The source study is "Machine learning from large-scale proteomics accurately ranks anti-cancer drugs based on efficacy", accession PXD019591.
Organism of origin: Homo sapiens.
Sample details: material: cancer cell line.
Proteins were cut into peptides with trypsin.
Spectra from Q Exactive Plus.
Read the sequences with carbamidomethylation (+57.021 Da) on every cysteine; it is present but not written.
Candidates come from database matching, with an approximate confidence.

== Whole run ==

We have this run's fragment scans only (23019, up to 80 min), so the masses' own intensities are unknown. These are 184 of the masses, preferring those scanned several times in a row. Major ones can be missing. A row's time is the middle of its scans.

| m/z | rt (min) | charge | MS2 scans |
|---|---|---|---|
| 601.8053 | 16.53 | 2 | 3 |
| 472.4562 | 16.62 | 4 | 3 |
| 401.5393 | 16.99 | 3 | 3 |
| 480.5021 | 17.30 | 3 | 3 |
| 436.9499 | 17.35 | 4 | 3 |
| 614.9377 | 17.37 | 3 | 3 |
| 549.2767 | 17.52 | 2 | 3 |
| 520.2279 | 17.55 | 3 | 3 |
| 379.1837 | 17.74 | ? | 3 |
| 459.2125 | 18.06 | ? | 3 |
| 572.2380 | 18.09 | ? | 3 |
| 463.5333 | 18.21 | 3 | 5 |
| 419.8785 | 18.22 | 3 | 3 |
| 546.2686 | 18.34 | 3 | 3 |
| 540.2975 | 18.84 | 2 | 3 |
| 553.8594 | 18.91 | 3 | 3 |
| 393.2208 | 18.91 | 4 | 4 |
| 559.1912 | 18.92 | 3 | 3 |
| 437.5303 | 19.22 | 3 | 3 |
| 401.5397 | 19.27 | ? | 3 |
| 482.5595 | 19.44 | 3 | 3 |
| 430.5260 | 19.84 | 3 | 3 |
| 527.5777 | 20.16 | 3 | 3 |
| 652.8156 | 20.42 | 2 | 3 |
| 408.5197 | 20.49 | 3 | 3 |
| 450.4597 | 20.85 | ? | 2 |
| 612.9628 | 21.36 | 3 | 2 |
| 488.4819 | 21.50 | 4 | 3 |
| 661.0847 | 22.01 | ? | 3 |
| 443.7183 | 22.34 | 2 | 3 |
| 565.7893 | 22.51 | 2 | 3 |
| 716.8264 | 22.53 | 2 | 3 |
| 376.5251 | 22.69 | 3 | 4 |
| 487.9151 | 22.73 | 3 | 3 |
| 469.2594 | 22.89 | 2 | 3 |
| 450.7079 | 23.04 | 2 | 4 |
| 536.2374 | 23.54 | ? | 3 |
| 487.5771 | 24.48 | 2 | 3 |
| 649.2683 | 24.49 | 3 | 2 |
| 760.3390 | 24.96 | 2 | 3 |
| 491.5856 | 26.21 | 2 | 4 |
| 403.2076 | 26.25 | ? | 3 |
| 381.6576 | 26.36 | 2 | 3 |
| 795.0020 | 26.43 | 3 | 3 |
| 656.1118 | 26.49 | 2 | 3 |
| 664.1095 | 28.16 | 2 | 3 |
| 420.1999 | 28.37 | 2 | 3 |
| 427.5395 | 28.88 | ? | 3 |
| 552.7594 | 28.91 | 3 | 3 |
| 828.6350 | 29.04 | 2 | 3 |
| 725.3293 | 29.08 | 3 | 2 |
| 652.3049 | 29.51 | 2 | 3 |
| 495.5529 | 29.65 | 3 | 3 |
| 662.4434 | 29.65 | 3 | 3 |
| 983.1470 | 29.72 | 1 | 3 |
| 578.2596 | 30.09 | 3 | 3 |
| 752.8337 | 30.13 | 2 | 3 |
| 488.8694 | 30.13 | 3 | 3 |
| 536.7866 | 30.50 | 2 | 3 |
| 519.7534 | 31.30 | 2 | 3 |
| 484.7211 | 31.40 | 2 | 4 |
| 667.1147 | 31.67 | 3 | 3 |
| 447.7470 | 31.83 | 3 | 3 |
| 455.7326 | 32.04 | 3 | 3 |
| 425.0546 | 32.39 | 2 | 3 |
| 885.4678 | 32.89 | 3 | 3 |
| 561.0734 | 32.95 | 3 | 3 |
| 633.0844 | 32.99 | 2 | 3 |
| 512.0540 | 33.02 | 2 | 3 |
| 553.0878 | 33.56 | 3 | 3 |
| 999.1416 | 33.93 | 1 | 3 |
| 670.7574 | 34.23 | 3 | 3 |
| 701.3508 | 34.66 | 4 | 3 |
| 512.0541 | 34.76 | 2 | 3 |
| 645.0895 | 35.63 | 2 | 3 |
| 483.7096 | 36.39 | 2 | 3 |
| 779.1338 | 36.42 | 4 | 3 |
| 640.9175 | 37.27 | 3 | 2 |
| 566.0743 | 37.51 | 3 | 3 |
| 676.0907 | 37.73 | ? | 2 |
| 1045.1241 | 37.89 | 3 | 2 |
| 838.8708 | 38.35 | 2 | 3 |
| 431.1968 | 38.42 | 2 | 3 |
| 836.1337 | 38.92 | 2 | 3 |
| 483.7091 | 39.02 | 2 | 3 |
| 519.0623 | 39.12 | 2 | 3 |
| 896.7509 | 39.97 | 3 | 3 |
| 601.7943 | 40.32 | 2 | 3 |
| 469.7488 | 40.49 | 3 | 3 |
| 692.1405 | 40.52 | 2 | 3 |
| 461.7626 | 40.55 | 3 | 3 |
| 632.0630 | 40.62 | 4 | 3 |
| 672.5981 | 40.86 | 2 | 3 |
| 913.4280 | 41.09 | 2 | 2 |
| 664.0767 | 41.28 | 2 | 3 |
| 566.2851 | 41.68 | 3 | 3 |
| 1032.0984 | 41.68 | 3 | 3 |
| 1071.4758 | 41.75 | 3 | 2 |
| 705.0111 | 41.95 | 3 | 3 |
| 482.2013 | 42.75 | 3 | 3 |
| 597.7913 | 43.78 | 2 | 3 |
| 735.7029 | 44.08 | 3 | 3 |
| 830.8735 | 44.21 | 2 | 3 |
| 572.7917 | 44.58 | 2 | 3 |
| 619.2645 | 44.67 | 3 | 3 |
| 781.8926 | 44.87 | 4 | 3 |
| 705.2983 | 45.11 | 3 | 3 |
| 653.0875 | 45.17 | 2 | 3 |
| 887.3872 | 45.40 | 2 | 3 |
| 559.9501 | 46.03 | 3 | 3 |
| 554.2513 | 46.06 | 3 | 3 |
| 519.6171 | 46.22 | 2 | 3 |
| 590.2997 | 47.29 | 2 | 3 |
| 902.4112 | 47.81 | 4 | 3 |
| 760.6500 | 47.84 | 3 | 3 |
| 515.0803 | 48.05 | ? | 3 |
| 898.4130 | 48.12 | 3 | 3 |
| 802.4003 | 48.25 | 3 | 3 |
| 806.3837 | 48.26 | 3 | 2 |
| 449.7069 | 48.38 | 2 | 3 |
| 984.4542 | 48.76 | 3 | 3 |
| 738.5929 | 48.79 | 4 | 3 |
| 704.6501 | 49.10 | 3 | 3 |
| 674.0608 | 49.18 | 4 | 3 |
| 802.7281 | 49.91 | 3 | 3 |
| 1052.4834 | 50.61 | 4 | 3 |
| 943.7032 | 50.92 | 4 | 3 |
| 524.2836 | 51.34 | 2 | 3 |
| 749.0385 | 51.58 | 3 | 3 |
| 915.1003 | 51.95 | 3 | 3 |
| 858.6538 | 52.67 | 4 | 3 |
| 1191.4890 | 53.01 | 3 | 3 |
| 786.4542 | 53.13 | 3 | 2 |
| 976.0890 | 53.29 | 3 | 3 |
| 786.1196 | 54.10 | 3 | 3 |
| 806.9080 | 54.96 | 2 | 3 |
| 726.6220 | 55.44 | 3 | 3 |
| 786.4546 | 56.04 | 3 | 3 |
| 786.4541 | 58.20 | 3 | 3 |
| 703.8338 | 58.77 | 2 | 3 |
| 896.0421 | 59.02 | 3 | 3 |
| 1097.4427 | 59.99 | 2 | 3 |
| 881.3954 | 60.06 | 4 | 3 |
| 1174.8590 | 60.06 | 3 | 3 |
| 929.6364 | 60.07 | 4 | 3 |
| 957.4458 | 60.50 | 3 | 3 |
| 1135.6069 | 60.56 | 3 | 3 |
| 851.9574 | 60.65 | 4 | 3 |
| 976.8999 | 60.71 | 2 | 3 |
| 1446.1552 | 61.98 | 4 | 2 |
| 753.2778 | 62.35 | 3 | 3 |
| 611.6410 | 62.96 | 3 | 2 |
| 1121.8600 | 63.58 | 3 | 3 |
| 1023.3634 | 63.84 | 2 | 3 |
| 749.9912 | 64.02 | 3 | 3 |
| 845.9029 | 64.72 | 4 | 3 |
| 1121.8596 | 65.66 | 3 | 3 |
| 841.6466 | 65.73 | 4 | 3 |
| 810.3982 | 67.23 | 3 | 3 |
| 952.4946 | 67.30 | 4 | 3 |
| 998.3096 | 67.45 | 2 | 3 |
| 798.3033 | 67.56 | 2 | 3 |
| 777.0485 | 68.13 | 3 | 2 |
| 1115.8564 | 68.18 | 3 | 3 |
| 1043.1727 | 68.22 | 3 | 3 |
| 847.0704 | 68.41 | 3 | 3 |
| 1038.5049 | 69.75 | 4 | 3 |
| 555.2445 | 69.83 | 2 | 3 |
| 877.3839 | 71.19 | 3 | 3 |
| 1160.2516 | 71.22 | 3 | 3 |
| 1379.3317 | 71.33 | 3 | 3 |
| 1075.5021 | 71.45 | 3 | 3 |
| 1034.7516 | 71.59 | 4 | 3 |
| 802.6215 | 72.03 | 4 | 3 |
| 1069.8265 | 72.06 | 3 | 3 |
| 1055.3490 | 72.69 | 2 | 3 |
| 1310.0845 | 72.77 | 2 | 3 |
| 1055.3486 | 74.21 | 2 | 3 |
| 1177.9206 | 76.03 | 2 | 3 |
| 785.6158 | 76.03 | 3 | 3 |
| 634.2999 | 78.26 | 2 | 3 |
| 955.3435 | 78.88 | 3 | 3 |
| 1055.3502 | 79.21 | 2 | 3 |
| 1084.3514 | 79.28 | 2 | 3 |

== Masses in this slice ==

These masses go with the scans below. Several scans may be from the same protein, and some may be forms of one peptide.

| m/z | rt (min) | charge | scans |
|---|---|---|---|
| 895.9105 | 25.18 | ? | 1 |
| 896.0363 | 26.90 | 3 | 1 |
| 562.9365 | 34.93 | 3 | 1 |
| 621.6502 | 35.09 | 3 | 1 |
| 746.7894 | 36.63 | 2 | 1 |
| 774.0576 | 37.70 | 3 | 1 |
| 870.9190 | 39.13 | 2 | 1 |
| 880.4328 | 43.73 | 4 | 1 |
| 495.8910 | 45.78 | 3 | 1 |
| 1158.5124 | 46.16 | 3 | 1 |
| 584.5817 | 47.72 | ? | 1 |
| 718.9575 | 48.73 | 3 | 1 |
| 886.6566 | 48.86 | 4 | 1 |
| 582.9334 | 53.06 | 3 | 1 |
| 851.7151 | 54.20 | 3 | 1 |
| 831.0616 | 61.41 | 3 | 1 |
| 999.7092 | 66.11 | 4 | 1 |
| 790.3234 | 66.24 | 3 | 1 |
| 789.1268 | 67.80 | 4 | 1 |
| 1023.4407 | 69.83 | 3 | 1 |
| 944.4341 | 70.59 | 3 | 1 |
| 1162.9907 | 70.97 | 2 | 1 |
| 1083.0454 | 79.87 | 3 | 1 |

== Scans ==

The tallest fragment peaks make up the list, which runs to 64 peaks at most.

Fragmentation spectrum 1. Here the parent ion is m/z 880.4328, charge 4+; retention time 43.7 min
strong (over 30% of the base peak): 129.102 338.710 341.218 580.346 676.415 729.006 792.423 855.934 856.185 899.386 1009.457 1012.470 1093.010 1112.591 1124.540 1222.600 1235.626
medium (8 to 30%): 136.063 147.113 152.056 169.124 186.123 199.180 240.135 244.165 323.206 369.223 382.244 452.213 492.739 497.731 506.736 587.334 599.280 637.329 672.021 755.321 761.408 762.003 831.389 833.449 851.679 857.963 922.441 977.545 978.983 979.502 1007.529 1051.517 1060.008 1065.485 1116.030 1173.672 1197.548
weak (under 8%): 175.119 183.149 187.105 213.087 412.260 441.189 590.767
Candidates, best first:
- GS(ph)IDREDGSLQGPIGNQHIYQPVGKPDPAAPPK, high
- GSIDREDGS(ph)LQGPIGNQHIYQPVGKPDPAAPPK, very low
The fragments leave the site open.
Peak assignments for the first candidate: y1-H2O (129.102), y1 (147.113), GK internal (186.123), PD internal (213.087), b3-H3PO4 (240.135), y2 (244.165), y3-H2O (323.206), y3 (341.218), PVGK internal (382.244), y4 (412.260), PDPAA internal (452.213), b10-H3PO4 2+ (506.736), y6 (580.346), y12 2+ (587.334), b12-H3PO4 2+ (599.280), y19 3+ (672.021), b7-H3PO4 (755.321), y8 (792.423), prec-H3PO4 4+ (855.934), prec-H3PO4 4+ isotope (856.185), y16 2+ (857.963), b9-H3PO4 (899.386), b18-H3PO4 2+ (922.441), y10 (977.545), b19-H3PO4 2+ (978.983), y19 2+ (1007.529), b10-H3PO4 (1012.470), y21 2+ (1112.591), b21-H3PO4 2+ (1124.540), y12 (1173.672), b12-H3PO4 (1197.548), b23-H3PO4 2+ (1222.600)

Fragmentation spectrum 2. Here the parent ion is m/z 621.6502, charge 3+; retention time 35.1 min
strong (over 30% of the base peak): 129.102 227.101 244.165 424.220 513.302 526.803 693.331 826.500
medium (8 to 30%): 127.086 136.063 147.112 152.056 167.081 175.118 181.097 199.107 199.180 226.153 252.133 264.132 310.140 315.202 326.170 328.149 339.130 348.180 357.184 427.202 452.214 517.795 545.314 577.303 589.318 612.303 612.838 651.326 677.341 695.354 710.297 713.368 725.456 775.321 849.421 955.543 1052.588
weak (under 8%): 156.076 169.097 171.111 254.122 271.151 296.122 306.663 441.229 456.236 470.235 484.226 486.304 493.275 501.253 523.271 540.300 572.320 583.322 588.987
Candidates, best first:
- NRSS(ph)GKTPETLVPTAPK, low
- NRS(ph)SGKTPETLVPTAPK, low
The fragments leave the site open.
Peak assignments for the first candidate: y1-H2O (129.102), y1 (147.112), AP internal (169.097), TP-CO internal (171.111), TP-H2O internal (181.097), TP internal (199.107), y2-H2O (226.153), PE internal (227.101), y2 (244.165), b2-NH3 (254.122), b2 (271.151), b6-H3PO4 2+ (306.663), TPE-H2O internal (310.140), y3 (315.202), TPE internal (328.149), b7-H3PO4 2+ (357.184), b4-H3PO4 (427.202), PETL internal (441.229), b9-H3PO4 2+ (470.235), b5-H3PO4 (484.226), y5 (513.302), y10-H2O 2+ (517.795), y10 2+ (526.803), PETLV internal (540.300), b11-H3PO4 2+ (577.303), prec-H3PO4 3+ (588.987), prec-H3PO4 3+ isotope (589.318), b6 (710.297), b7-H3PO4 (713.368), y7 (725.456), y8 (826.500), y9 (955.543), y10 (1052.588)

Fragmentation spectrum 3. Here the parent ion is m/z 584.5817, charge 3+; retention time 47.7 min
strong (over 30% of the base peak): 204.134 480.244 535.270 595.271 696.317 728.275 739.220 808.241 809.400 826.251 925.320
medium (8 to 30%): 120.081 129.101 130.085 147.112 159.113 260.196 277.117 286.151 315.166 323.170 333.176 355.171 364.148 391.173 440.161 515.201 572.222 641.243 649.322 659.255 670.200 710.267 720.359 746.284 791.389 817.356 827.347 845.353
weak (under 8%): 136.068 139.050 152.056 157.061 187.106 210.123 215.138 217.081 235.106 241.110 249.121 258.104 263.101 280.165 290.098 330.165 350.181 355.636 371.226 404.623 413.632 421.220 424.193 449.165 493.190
Candidates, best first:
- RES(ph)CGSSVLTDFEGK, very high
Peak assignments: imm. F (120.081), y1-H2O (129.101), y1-NH3 (130.085), y1 (147.112), y2-NH3 (187.106), y2 (204.134), LT internal (215.138), TD internal (217.081), DF-CO internal (235.106), FE-CO internal (249.121), b4-H3PO4 2+ (258.104), DF internal (263.101), FE internal (277.117), b2 (286.151), y3-H2O (315.166), LTD internal (330.165), y3 (333.176), b3-H3PO4 (355.171), TDF internal (364.148), b7-H2O 2+ (413.632), DFEG internal (449.165), y4 (480.244), TDFE internal (493.190), b4-H3PO4 (515.201), b5-H3PO4 (572.222), y5 (595.271), b6-H3PO4 (659.255), b5 (670.200), y6 (696.317), b6-H2O (739.220), b7-H3PO4 (746.284), y7-H2O (791.389), y7 (809.400), b7-H2O (826.251), b8-H3PO4 (845.353), b8-H2O (925.320)

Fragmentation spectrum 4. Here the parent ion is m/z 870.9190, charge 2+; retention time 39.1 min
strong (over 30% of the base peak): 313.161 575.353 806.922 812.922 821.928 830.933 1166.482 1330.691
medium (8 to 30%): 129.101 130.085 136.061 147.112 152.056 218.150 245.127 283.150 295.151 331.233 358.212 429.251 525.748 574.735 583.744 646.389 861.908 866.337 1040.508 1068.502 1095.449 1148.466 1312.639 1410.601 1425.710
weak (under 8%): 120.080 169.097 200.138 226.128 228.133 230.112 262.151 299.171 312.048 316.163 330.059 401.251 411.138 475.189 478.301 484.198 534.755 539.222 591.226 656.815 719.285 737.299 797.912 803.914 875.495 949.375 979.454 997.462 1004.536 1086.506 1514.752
Candidates, best first:
- RSS(ph)PTQETQAPFIAK, moderate
- RS(ph)SPTQETQAPFIAK, very low
The fragments leave the site open.
Peak assignments for the first candidate: imm. F (120.080), y1-H2O (129.101), y1-NH3 (130.085), y1 (147.112), AP internal (169.097), y2-H2O (200.138), y2 (218.150), b2-H2O (226.128), TQ internal (230.112), PF internal (245.127), b3-H3PO4 (313.161), APF internal (316.163), y3 (331.233), PFI internal (358.212), b3 (411.138), y8-H2O 2+ (429.251), b8-H2O 2+ (475.189), y4 (478.301), b8 2+ (484.198), b10-H3PO4 2+ (534.755), b9-H2O 2+ (539.222), b10-H2O 2+ (574.735), y5 (575.353), b10 2+ (583.744), b5-H2O (591.226), y6 (646.389), b12-H3PO4 2+ (656.815), b6-H2O (719.285), b6 (737.299), prec-H3PO4 2+ (821.928), prec-H2O 2+ (861.908), b7 (866.337), y8 (875.495), b8-H2O (949.375), b9-H3PO4 (997.462), y9 (1004.536), b10-H3PO4 (1068.502), b9 (1095.449), b10-H2O (1148.466), b10 (1166.482), y12 (1330.691), b12 (1410.601), b13-H3PO4 (1425.710)

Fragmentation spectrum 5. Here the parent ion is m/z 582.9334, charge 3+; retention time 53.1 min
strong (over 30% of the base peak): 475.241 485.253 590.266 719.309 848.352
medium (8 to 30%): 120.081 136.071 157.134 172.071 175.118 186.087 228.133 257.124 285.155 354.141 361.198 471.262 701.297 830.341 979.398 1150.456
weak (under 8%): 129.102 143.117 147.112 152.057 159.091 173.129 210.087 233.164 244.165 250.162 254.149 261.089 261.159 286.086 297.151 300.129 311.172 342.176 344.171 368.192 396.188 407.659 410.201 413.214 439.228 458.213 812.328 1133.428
Candidates, best first:
- GGINAALGNMEEDNWR, very high
Peak assignments: imm. W (159.091), GN internal (172.071), y1 (175.118), NA internal (186.087), b3 (228.133), NAA internal (257.124), ME internal (261.089), GIN internal (285.155), b4 (342.176), y2-NH3 (344.171), y2 (361.198), b5-NH3 (396.188), b5 (413.214), y3-NH3 (458.213), y3 (475.241), y4 (590.266), y5-H2O (701.297), y5 (719.309), y6-H2O (830.341), y6 (848.352), y7 (979.398), y9-NH3 (1133.428), y9 (1150.456)

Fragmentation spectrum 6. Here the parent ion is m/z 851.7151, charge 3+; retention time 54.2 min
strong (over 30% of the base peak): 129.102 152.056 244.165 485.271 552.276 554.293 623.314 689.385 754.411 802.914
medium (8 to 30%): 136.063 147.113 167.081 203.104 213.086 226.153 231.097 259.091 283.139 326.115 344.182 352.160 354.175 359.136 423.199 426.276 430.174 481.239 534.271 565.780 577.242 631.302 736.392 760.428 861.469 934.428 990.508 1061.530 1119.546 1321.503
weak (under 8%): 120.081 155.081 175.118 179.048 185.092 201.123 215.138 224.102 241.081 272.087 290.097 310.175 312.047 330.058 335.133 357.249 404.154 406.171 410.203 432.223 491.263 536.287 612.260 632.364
Candidates, best first:
- S(ph)FSKEELMSSDLEETAGSTSIPK, high
- SFS(ph)KEELMSSDLEETAGSTSIPK, very low
The fragments leave the site open.
Peak assignments for the first candidate: imm. F (120.081), y1-H2O (129.102), y1 (147.113), y2-H2O (226.153), y2 (244.165), SSD-H2O internal (272.087), SSD internal (290.097), y3 (357.249), y4-H2O (426.276), b4-H3PO4 (432.223), b11-H3PO4 2+ (612.260), y6 (632.364), y7 (689.385), y8 (760.428), y9 (861.469), b8-H3PO4 (934.428), y10 (990.508), y11 (1119.546), b11 (1321.503)

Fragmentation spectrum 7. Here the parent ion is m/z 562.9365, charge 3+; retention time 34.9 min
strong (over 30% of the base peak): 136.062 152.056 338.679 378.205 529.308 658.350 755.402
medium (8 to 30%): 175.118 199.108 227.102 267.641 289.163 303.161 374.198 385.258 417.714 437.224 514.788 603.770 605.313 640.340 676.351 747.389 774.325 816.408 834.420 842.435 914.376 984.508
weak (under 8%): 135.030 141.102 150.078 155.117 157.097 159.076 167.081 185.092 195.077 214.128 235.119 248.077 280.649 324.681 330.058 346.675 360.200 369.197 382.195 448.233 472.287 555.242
Candidates, best first:
- GRGPS(ph)PAAASPEGSPLR, very high
Peak assignments: SP-CO internal (157.097), AS internal (159.076), SP-H2O internal (167.081), y1 (175.118), SP internal (185.092), PE-CO internal (199.108), b2 (214.128), PE internal (227.102), b6-H3PO4 2+ (267.641), b7-H3PO4 2+ (303.161), b8-H3PO4 2+ (338.679), y7-H2O 2+ (369.197), b9-H3PO4 2+ (374.198), y7 2+ (378.205), y3 (385.258), b10-H3PO4 2+ (417.714), b5-H3PO4 (437.224), y9-H2O 2+ (448.233), y4 (472.287), y5 (529.308), b7-H3PO4 (605.313), y6-H2O (640.340), y6 (658.350), b8-H3PO4 (676.351), b9-H3PO4 (747.389), y7 (755.402), b8 (774.325), b10-H3PO4 (834.420), y8 (842.435), y10 (984.508)

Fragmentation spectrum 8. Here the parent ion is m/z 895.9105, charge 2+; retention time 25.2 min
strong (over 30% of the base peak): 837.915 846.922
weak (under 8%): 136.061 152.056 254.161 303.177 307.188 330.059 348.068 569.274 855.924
Candidates, best first:
- RPAS(ph)VSSSAAVEHEQR, very low
- RPASVSSS(ph)AAVEHEQR, very low
- RPASVS(ph)SSAAVEHEQR, very low
- RPASVSS(ph)SAAVEHEQR, very low
The fragments leave the site open.
Peak assignments for the first candidate: b2 (254.161), y2 (303.177), b3-H2O (307.188), y4 (569.274), prec-H3PO4 2+ (846.922)

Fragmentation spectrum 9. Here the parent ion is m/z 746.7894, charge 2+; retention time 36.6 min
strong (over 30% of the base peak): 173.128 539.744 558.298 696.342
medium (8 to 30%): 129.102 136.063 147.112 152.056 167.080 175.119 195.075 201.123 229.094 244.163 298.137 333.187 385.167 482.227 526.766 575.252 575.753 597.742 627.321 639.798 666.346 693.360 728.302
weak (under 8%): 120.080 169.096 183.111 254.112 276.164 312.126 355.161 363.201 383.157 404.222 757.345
Candidates, best first:
- SLDS(ph)PTSS(ph)PGAGTR, high
Peak assignments: a2 (173.128), y1 (175.119), b2-H2O (183.111), b2 (201.123), y2 (276.164), b3-H2O (298.137), y3 (333.187), b4-H3PO4 (385.167), y4 (404.222), b5-H3PO4 (482.227), y6 (558.298), y12-H3PO4 2+ (597.742), y7-H3PO4 (627.321)

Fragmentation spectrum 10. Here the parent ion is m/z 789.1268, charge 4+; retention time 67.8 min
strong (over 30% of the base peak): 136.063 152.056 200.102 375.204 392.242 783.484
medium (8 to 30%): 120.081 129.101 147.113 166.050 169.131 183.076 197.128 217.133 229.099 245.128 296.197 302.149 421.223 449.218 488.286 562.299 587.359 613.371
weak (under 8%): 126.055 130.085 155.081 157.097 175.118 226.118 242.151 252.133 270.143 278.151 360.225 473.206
Candidates, best first:
- AQPFGFIDSDTDAEEERIPAT(ph)PVVIPMK, low
- AQPFGFIDS(ph)DTDAEEERIPATPVVIPMK, very low
- AQPFGFIDSDT(ph)DAEEERIPATPVVIPMK, very low
The fragments leave the site open.
Peak assignments for the first candidate: imm. F (120.081), y1-H2O (129.101), y1-NH3 (130.085), y1 (147.113), b2-NH3 (183.076), PV internal (197.128), b2 (200.102), PF-CO internal (217.133), QP internal (226.118), PM internal (229.099), PF internal (245.128), y2 (278.151), PVV internal (296.197), PFG internal (302.149), y3 (375.204), y7 2+ (392.242), PFGF internal (449.218), y4 (488.286), PFGFI internal (562.299), y5 (587.359), y7 (783.484)

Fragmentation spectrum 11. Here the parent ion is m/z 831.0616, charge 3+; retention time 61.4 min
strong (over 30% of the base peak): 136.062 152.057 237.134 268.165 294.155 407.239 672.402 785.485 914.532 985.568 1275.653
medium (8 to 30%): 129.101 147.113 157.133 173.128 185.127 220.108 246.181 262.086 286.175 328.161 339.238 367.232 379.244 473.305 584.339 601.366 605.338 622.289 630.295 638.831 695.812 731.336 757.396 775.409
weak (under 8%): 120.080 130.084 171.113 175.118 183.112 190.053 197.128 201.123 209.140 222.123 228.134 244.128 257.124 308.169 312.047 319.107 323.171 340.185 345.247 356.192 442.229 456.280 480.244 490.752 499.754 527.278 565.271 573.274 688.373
Candidates, best first:
- VHGLPTTS(ph)PSGM(ox)NMAELAQQVVK, low
- VHGLPTT(ph)SPSGMNM(ox)AELAQQVVK, very low
- VHGLPTT(ph)SPSGM(ox)NMAELAQQVVK, very low
- VHGLPTTSPS(ph)GM(ox)NMAELAQQVVK, very low
The fragments leave the site open.
Peak assignments for the first candidate: y1-H2O (129.101), y1-NH3 (130.084), y1 (147.113), LA-CO internal (157.133), GL internal (171.113), y3 2+ (173.128), LA internal (185.127), a2 (209.140), QV internal (228.134), b2 (237.134), y2 (246.181), QQ internal (257.124), M(ox)N internal (262.086), GLP internal (268.165), b3 (294.155), HGL internal (308.169), GM(ox)N internal (319.107), AQQ internal (328.161), y3 (345.247), QQV internal (356.192), a4 (379.244), b4 (407.239), ELAQ internal (442.229), y4-NH3 (456.280), y4 (473.305), y5-NH3 (584.339), y5 (601.366), b6 (605.338), y6 (672.402), b7-H2O (688.373), b8-H3PO4 (775.409), y7 (785.485), y8 (914.532), y9 (985.568)

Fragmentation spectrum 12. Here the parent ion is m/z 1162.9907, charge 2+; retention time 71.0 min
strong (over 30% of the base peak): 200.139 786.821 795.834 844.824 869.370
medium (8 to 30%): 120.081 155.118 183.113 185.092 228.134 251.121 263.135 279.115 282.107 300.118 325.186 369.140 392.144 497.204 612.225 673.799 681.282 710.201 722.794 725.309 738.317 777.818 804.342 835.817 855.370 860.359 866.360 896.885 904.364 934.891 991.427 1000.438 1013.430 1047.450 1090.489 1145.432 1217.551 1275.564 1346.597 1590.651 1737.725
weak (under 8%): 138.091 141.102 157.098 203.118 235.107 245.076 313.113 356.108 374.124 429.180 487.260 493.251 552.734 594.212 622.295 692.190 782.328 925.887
Candidates, best first:
- NLPSDS(ph)QDLGQHGLEEDFML, very low
- NLPS(ph)DSQDLGQHGLEEDFML, very low
The fragments leave the site open.
Peak assignments for the first candidate: imm. F (120.081), a2 (200.139), b2 (228.134), b3 (325.186), y18-H3PO4 2+ (1000.438), y9 (1090.489), y11 (1275.564)

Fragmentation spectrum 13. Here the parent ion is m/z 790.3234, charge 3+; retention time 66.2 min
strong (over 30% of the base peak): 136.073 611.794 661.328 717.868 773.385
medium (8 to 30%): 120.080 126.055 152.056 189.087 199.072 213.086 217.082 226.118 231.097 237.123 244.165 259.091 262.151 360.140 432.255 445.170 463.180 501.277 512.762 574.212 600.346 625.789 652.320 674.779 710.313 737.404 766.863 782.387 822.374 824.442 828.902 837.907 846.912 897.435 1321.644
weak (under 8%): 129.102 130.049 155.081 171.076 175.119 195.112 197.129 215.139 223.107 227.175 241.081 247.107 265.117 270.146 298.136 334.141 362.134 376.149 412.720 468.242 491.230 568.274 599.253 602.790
Candidates, best first:
- ESYTEEIVS(ph)EAESHVS(ph)GISR, very high
Peak assignments: imm. Y (136.073), y1 (175.119), a2 (189.087), b2-H2O (199.072), b2 (217.082), y2 (262.151), TEE internal (360.140), b3-H2O (362.134), y8-H3PO4 2+ (412.720), y4 (432.255), b4-H2O (463.180), y5-H3PO4 (501.277), y10-H3PO4 2+ (512.762), y5 (599.253), y6-H3PO4 (600.346), y13-H3PO4 2+ (710.313), y7-H3PO4 (737.404), y14-H3PO4 2+ (766.863), y8-H3PO4 (824.442)

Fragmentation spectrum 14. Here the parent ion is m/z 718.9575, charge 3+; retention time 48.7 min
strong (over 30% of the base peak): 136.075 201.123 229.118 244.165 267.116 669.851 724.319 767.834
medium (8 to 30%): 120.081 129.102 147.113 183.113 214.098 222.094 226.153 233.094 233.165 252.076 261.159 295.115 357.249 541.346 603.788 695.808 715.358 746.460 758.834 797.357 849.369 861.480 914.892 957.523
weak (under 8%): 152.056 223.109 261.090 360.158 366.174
Candidates, best first:
- VEMYSGS(ph)DDDDDFNKLPK, very high
Peak assignments: imm. F (120.081), y1-H2O (129.102), imm. Y (136.075), y1 (147.113), a2 (201.123), y2-H2O (226.153), b2 (229.118), EM-CO internal (233.094), y2 (244.165), EM internal (261.090), y3 (357.249), b3 (360.158), y10 2+ (603.788), y12-H3PO4 2+ (695.808), y13-H3PO4 2+ (724.319), y6 (746.460), y14-H3PO4 2+ (767.834), y15-H3PO4 2+ (849.369), y7 (861.480), y16-H3PO4 2+ (914.892)

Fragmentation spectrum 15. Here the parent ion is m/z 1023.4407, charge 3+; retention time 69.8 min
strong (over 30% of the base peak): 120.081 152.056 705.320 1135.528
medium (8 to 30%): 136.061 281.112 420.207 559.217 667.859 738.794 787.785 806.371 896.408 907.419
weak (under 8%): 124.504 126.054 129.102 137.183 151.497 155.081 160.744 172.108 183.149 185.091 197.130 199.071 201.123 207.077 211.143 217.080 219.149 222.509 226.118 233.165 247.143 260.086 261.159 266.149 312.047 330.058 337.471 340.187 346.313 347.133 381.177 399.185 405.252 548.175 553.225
Candidates, best first:
- ESLS(ph)GDTGSLSCDNALFVIDTTPGMSADK, very low
- ESLSGDTGS(ph)LSCDNALFVIDTTPGMSADK, very low
- ESLSGDT(ph)GSLSCDNALFVIDTTPGMSADK, very low
- ESLSGDTGSLS(ph)CDNALFVIDTTPGMSADK, very low
The fragments leave the site open.
Peak assignments for the first candidate: imm. F (120.081), y1-H2O (129.102), PG internal (155.081), b2-H2O (199.071), SL internal (201.123), b2 (217.080), FV-CO internal (219.149), LF-CO internal (233.165), FV internal (247.143), LF internal (261.159), b4-H3PO4 (399.185), y4 (420.207), PGMSAD internal (559.217), y7 (705.320), y8 (806.371), y9 (907.419), y11 (1135.528)

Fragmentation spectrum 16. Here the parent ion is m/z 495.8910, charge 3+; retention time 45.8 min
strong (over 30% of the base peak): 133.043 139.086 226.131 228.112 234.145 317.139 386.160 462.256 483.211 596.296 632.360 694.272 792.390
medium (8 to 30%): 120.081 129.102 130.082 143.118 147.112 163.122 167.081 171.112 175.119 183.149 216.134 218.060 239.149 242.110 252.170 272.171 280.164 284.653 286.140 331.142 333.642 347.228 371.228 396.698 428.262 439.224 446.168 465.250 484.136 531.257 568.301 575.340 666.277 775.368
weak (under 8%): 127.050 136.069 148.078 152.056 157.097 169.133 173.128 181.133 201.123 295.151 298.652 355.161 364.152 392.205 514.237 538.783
Candidates, best first:
- RCS(ph)PLCGLDLSK, very high
Peak assignments: y1-H2O (129.102), imm. C(cam) (133.043), GL-CO internal (143.118), y1 (147.112), GL internal (171.112), LS-CO internal (173.128), LS internal (201.123), y2-H2O (216.134), CG internal (218.060), y2 (234.145), b4-H3PO4 2+ (242.110), GLD internal (286.140), b5-H3PO4 2+ (298.652), b2 (317.139), LCG internal (331.142), y3 (347.228), b3-H3PO4 (386.160), y7 2+ (396.698), CGLD internal (446.168), y4 (462.256), b4-H3PO4 (483.211), b3 (484.136), y5 (575.340), b5-H3PO4 (596.296), y6 (632.360), a5 (666.277), b5 (694.272), y7-NH3 (775.368), y7 (792.390)

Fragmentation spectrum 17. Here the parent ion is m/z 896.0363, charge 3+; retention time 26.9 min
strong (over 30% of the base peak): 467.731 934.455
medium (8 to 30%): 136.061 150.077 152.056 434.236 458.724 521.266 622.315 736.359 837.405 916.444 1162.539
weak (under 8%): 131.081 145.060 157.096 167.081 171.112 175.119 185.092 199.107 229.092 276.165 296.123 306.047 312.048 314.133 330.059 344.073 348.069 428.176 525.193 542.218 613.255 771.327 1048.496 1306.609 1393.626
Candidates, best first:
- ASPSENNAGGGS(ph)PSSGSGGNPTNTSGTTR, moderate
- ASPSENNAGGGSPS(ph)SGSGGNPTNTSGTTR, very low
The fragments leave the site open.
Peak assignments for the first candidate: a2 (131.081), SG internal (145.060), SP-CO internal (157.096), SP-H2O internal (167.081), PT-CO internal (171.112), y1 (175.119), SP internal (185.092), PT internal (199.107), NN internal (229.092), y2 (276.165), PSE-H2O internal (296.123), PSE internal (314.133), PSEN internal (428.176), y4 (434.236), y9-H2O 2+ (458.724), y9 2+ (467.731), y5 (521.266), PSENN internal (542.218), PSENNA internal (613.255), y6 (622.315), y7 (736.359), b8 (771.327), y8 (837.405), y9-H2O (916.444), y9 (934.455), y10 (1048.496), y12 (1162.539), y14 (1306.609), y15 (1393.626)

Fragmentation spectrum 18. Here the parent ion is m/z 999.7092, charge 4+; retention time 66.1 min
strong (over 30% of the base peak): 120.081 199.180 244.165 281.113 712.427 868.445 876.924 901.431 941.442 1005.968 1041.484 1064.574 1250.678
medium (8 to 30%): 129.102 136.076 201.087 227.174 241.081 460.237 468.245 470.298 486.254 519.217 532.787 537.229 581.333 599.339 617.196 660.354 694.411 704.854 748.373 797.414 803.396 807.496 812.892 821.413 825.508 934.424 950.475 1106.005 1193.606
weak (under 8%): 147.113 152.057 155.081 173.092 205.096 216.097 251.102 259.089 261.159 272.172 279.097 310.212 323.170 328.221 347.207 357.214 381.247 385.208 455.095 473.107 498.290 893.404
Candidates, best first:
- LLTAAELLLDY(ph)DTGSEEAEEGAESSQEPVAHTVSEPK, low
- LLTAAELLLDYDTGS(ph)EEAEEGAESSQEPVAHTVSEPK, very low
- LLTAAELLLDYDT(ph)GSEEAEEGAESSQEPVAHTVSEPK, very low
The fragments leave the site open.
Peak assignments for the first candidate: y1-H2O (129.102), imm. Y (136.076), y1 (147.113), TA-H2O internal (155.081), TA internal (173.092), a2 (199.180), AE internal (201.087), SQ internal (216.097), b2 (227.174), y2 (244.165), b3-H2O (310.212), b3 (328.221), LTAA internal (357.214), b4-H2O (381.247), AAEL internal (385.208), y4 (460.237), b5 (470.298), y10 2+ (532.787), b6-H2O (581.333), b6 (599.339), y6 (660.354), b7-H2O (694.411), y13 2+ (704.854), b7 (712.427), y14 2+ (748.373), y7 (797.414), b8-H2O (807.496), y15 2+ (812.892), b8 (825.508), y8 (868.445), y17 2+ (876.924), y18 2+ (941.442), y19 2+ (1005.968), y20 2+ (1041.484), y10 (1064.574), y21 2+ (1106.005), y11 (1193.606)

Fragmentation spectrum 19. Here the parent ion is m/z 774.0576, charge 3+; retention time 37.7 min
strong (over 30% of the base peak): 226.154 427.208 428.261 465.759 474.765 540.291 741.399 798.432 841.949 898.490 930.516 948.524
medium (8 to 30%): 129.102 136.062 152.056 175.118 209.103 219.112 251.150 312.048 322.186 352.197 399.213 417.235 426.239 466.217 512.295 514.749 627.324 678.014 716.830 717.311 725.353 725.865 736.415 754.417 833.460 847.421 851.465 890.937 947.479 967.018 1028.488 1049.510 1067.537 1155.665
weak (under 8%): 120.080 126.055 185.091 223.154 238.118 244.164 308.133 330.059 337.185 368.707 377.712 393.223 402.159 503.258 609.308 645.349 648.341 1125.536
Candidates, best first:
- FAAHISPAQGSPKPPPAAS(ph)PGVR, high
- FAAHISPAQGS(ph)PKPPPAASPGVR, very low
The fragments leave the site open.
Peak assignments for the first candidate: imm. F (120.080), y1 (175.118), SP internal (185.091), AH internal (209.103), b2 (219.112), HI-CO internal (223.154), PK internal (226.154), HI internal (251.150), AHI internal (322.186), PPAA internal (337.185), y8-H3PO4 2+ (368.707), AAHI internal (393.223), a4 (399.213), y9-H3PO4 2+ (417.235), b4 (427.208), y4 (428.261), y10-H3PO4 2+ (465.759), a5 (512.295), y10 2+ (514.749), b5 (540.291), b6-H2O (609.308), b6 (627.324), prec-H3PO4 3+ (741.399), y17-H3PO4 2+ (798.432), y9-H3PO4 (833.460), y18-H3PO4 2+ (841.949), y17 2+ (847.421), y18 2+ (890.937), y19-H3PO4 2+ (898.490), y10-H3PO4 (930.516), y19 2+ (947.479), y20-H3PO4 2+ (967.018), y10 (1028.488), b11-H2O (1049.510), y12-H3PO4 (1155.665)

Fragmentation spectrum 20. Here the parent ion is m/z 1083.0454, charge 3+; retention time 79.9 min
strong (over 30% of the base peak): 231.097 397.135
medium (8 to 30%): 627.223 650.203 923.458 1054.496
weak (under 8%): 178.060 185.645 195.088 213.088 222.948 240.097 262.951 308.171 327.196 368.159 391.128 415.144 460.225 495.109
Candidates, best first:
- GHLTSLQDAMCETMEQQLS(ph)S(ph)DPDS(ph)DPD, low
- GHLTSLQDAMCET(ph)MEQQLS(ph)SDPDS(ph)DPD, very low
- GHLTSLQDAMCET(ph)MEQQLSS(ph)DPDS(ph)DPD, very low
The fragments leave the site open.
Peak assignments for the first candidate: b2 (195.088), y2-H2O (213.088), y2 (231.097), b3 (308.171), CET internal (391.128), y4-H3PO4 (415.144), y4-H2O (495.109), y6-H3PO4 (627.223), b9 (923.458), b10 (1054.496)

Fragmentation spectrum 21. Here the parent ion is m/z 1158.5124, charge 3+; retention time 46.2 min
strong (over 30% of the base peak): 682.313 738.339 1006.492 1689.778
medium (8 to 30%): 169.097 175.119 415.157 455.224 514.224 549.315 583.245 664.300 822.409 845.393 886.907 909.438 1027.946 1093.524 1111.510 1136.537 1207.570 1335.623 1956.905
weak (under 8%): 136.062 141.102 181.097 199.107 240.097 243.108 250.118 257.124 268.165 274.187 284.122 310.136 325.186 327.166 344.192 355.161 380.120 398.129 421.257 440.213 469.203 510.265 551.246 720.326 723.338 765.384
Candidates, best first:
- GGQGDPAVPTQQPADPST(ph)PEQQNSPSGSEQFVR, high
- GGQGDPAVPTQQPADPS(ph)TPEQQNSPSGSEQFVR, very low
The fragments leave the site open.
Peak assignments for the first candidate: PA-CO internal (141.102), PA internal (169.097), y1 (175.119), PT-H2O internal (181.097), PT internal (199.107), b3 (243.108), QQ internal (257.124), PAV internal (268.165), y2 (274.187), DPA internal (284.122), PTQ internal (327.166), PEQ internal (355.161), b5-NH3 (398.129), b5 (415.157), y3 (421.257), y8 2+ (455.224), y4 (549.315), b7 (583.245), b8-H2O (664.300), b8 (682.313), y13-H2O 2+ (723.338), y6 (765.384), y7 (822.409), y15 2+ (845.393), y16-H3PO4 2+ (886.907), y8 (909.438), y9 (1006.492), y18 2+ (1027.946), y10 (1093.524), b12 (1136.537), y11 (1207.570), y12 (1335.623), y15 (1689.778), y18-H3PO4 (1956.905)

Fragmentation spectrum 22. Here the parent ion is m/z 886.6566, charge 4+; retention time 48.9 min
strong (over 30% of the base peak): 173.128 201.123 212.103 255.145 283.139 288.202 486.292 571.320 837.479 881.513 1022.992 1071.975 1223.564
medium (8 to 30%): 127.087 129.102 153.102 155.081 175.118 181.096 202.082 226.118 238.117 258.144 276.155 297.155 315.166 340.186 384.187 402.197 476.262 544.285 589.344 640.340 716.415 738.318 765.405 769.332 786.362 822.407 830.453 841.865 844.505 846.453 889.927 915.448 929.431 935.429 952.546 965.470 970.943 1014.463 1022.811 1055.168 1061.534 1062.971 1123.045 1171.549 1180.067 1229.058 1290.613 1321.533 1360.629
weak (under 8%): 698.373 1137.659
Candidates, best first:
- GPGAPGLAHLQES(ph)QAGS(ph)DTDVEEGKAPQAVPLEK, low
- GPGAPGLAHLQES(ph)QAGSDT(ph)DVEEGKAPQAVPLEK, very low
- GPGAPGLAHLQESQAGS(ph)DT(ph)DVEEGKAPQAVPLEK, very low
The fragments leave the site open.
Peak assignments for the first candidate: a2 (127.087), y1-H2O (129.102), b2 (155.081), b3 (212.103), PGA internal (226.118), a4 (255.145), y2-H2O (258.144), y2 (276.155), b4 (283.139), APQ internal (297.155), EGK internal (315.166), PLE internal (340.186), PGLAH internal (476.262), y4 (486.292), PGLAHL internal (589.344), y13 2+ (698.373), y8 (881.513), y9 (952.546), y11 (1137.659)

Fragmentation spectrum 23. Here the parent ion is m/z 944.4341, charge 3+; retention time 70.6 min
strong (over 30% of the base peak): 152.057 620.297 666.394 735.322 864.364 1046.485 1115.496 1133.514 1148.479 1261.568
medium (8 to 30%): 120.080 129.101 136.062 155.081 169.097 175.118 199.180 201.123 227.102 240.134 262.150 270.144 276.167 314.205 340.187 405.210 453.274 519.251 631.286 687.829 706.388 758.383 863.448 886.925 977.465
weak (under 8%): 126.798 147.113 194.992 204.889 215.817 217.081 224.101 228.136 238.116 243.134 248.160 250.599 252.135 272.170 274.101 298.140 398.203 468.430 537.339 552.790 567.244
Candidates, best first:
- ISGESMESTPELLLISS(ph)LEDTNETR, high
- ISGESMESTPELLLIS(ph)SLEDTNETR, very low
The fragments leave the site open.
Peak assignments for the first candidate: y1 (175.118), b2 (201.123), ES internal (217.081), PE internal (227.102), b3-H2O (240.134), EL internal (243.134), SGE internal (274.101), y2 (276.167), LIS internal (314.205), PEL internal (340.187), y3 (405.210), PELL internal (453.274), y4 (519.251), y5 (620.297), y6 (735.322), y7 (864.364), y8 (977.465), y9-H3PO4 (1046.485), y10-H3PO4 (1133.514), b11 (1148.479), b12 (1261.568)

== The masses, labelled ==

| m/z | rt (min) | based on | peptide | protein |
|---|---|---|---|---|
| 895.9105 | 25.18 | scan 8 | RPAS(ph)VSSSAAVEHEQR (only a guess) | IRF2BP2, if the peptide is right |
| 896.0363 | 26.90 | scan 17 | ASPSENNAGGGS(ph)PSSGSGGNPTNTSGTTR (site uncertain) | SNRK |
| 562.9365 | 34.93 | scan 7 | GRGPS(ph)PAAASPEGSPLR | GMIP |
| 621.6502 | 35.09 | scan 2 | NRSS(ph)GKTPETLVPTAPK (site uncertain) | MDC1 |
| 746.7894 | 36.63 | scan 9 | SLDS(ph)PTSS(ph)PGAGTR | GMIP |
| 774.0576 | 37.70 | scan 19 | FAAHISPAQGSPKPPPAAS(ph)PGVR (site uncertain) | TFEB |
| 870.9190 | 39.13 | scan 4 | RSS(ph)PTQETQAPFIAK (site uncertain) | ZNF185 |
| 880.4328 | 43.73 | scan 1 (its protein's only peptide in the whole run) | GS(ph)IDREDGSLQGPIGNQHIYQPVGKPDPAAPPK (site uncertain) | PTK2 (rests on one peptide) |
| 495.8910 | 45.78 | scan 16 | RCS(ph)PLCGLDLSK | HIC1 |
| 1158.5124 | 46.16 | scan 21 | GGQGDPAVPTQQPADPST(ph)PEQQNSPSGSEQFVR (site uncertain) | ZNF185 (or a close relative) |
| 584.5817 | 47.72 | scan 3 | RES(ph)CGSSVLTDFEGK | ZNF185 (or a close relative) |
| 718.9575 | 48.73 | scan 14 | VEMYSGS(ph)DDDDDFNKLPK | EIF5B |
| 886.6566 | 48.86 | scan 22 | GPGAPGLAHLQES(ph)QAGS(ph)DTDVEEGKAPQAVPLEK (site uncertain) | MDC1 |
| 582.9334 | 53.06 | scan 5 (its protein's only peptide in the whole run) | GGINAALGNMEEDNWR | SDHA (rests on one peptide) |
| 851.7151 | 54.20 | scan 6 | S(ph)FSKEELMSSDLEETAGSTSIPK (site uncertain) | NOP56 |
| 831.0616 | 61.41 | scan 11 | VHGLPTTS(ph)PSGM(ox)NMAELAQQVVK (site uncertain) | TFEB |
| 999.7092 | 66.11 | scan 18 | LLTAAELLLDY(ph)DTGSEEAEEGAESSQEPVAHTVSEPK (site uncertain) | SASH3 |
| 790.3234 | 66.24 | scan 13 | ESYTEEIVS(ph)EAESHVS(ph)GISR | DNTTIP2 |
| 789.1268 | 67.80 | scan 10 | AQPFGFIDSDTDAEEERIPAT(ph)PVVIPMK (site uncertain) | MDC1 |
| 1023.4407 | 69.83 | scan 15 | ESLS(ph)GDTGSLSCDNALFVIDTTPGMSADK (only a guess) | DNTTIP2, if the peptide is right |
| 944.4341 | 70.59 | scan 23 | ISGESMESTPELLLISS(ph)LEDTNETR (site uncertain) | DENND4A |
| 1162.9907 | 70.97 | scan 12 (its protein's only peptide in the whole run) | NLPSDS(ph)QDLGQHGLEEDFML (only a guess) | SRGN, if the peptide is right (rests on one peptide) |
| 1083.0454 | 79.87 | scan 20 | GHLTSLQDAMCETMEQQLS(ph)S(ph)DPDS(ph)DPD (site uncertain) | RIC8A |

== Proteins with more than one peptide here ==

- Scans 2, 10 and 22: 3 peptides of Mediator of DNA damage checkpoint protein 1 (MDC1, Q14676). These scans cover residues 321-348, 360-393 and 1397-1413 of its 2089 residues.
- Scans 3, 4 and 21: 3 peptides of Isoform 5 of Zinc finger protein 185 (ZNF185, O15231-5). These scans cover residues 41-55, 242-256 and 275-307 of its 468 residues. 2 of the peptides could also come from a close relative.
- Scans 7 and 9: 2 peptides of GEM-interacting protein (GMIP, Q9P107). These scans cover residues 434-447 and 910-926 of its 970 residues.
- Scans 11 and 19: 2 peptides of Transcription factor EB (TFEB, P19484). These scans cover residues 104-126 and 325-347 of its 476 residues.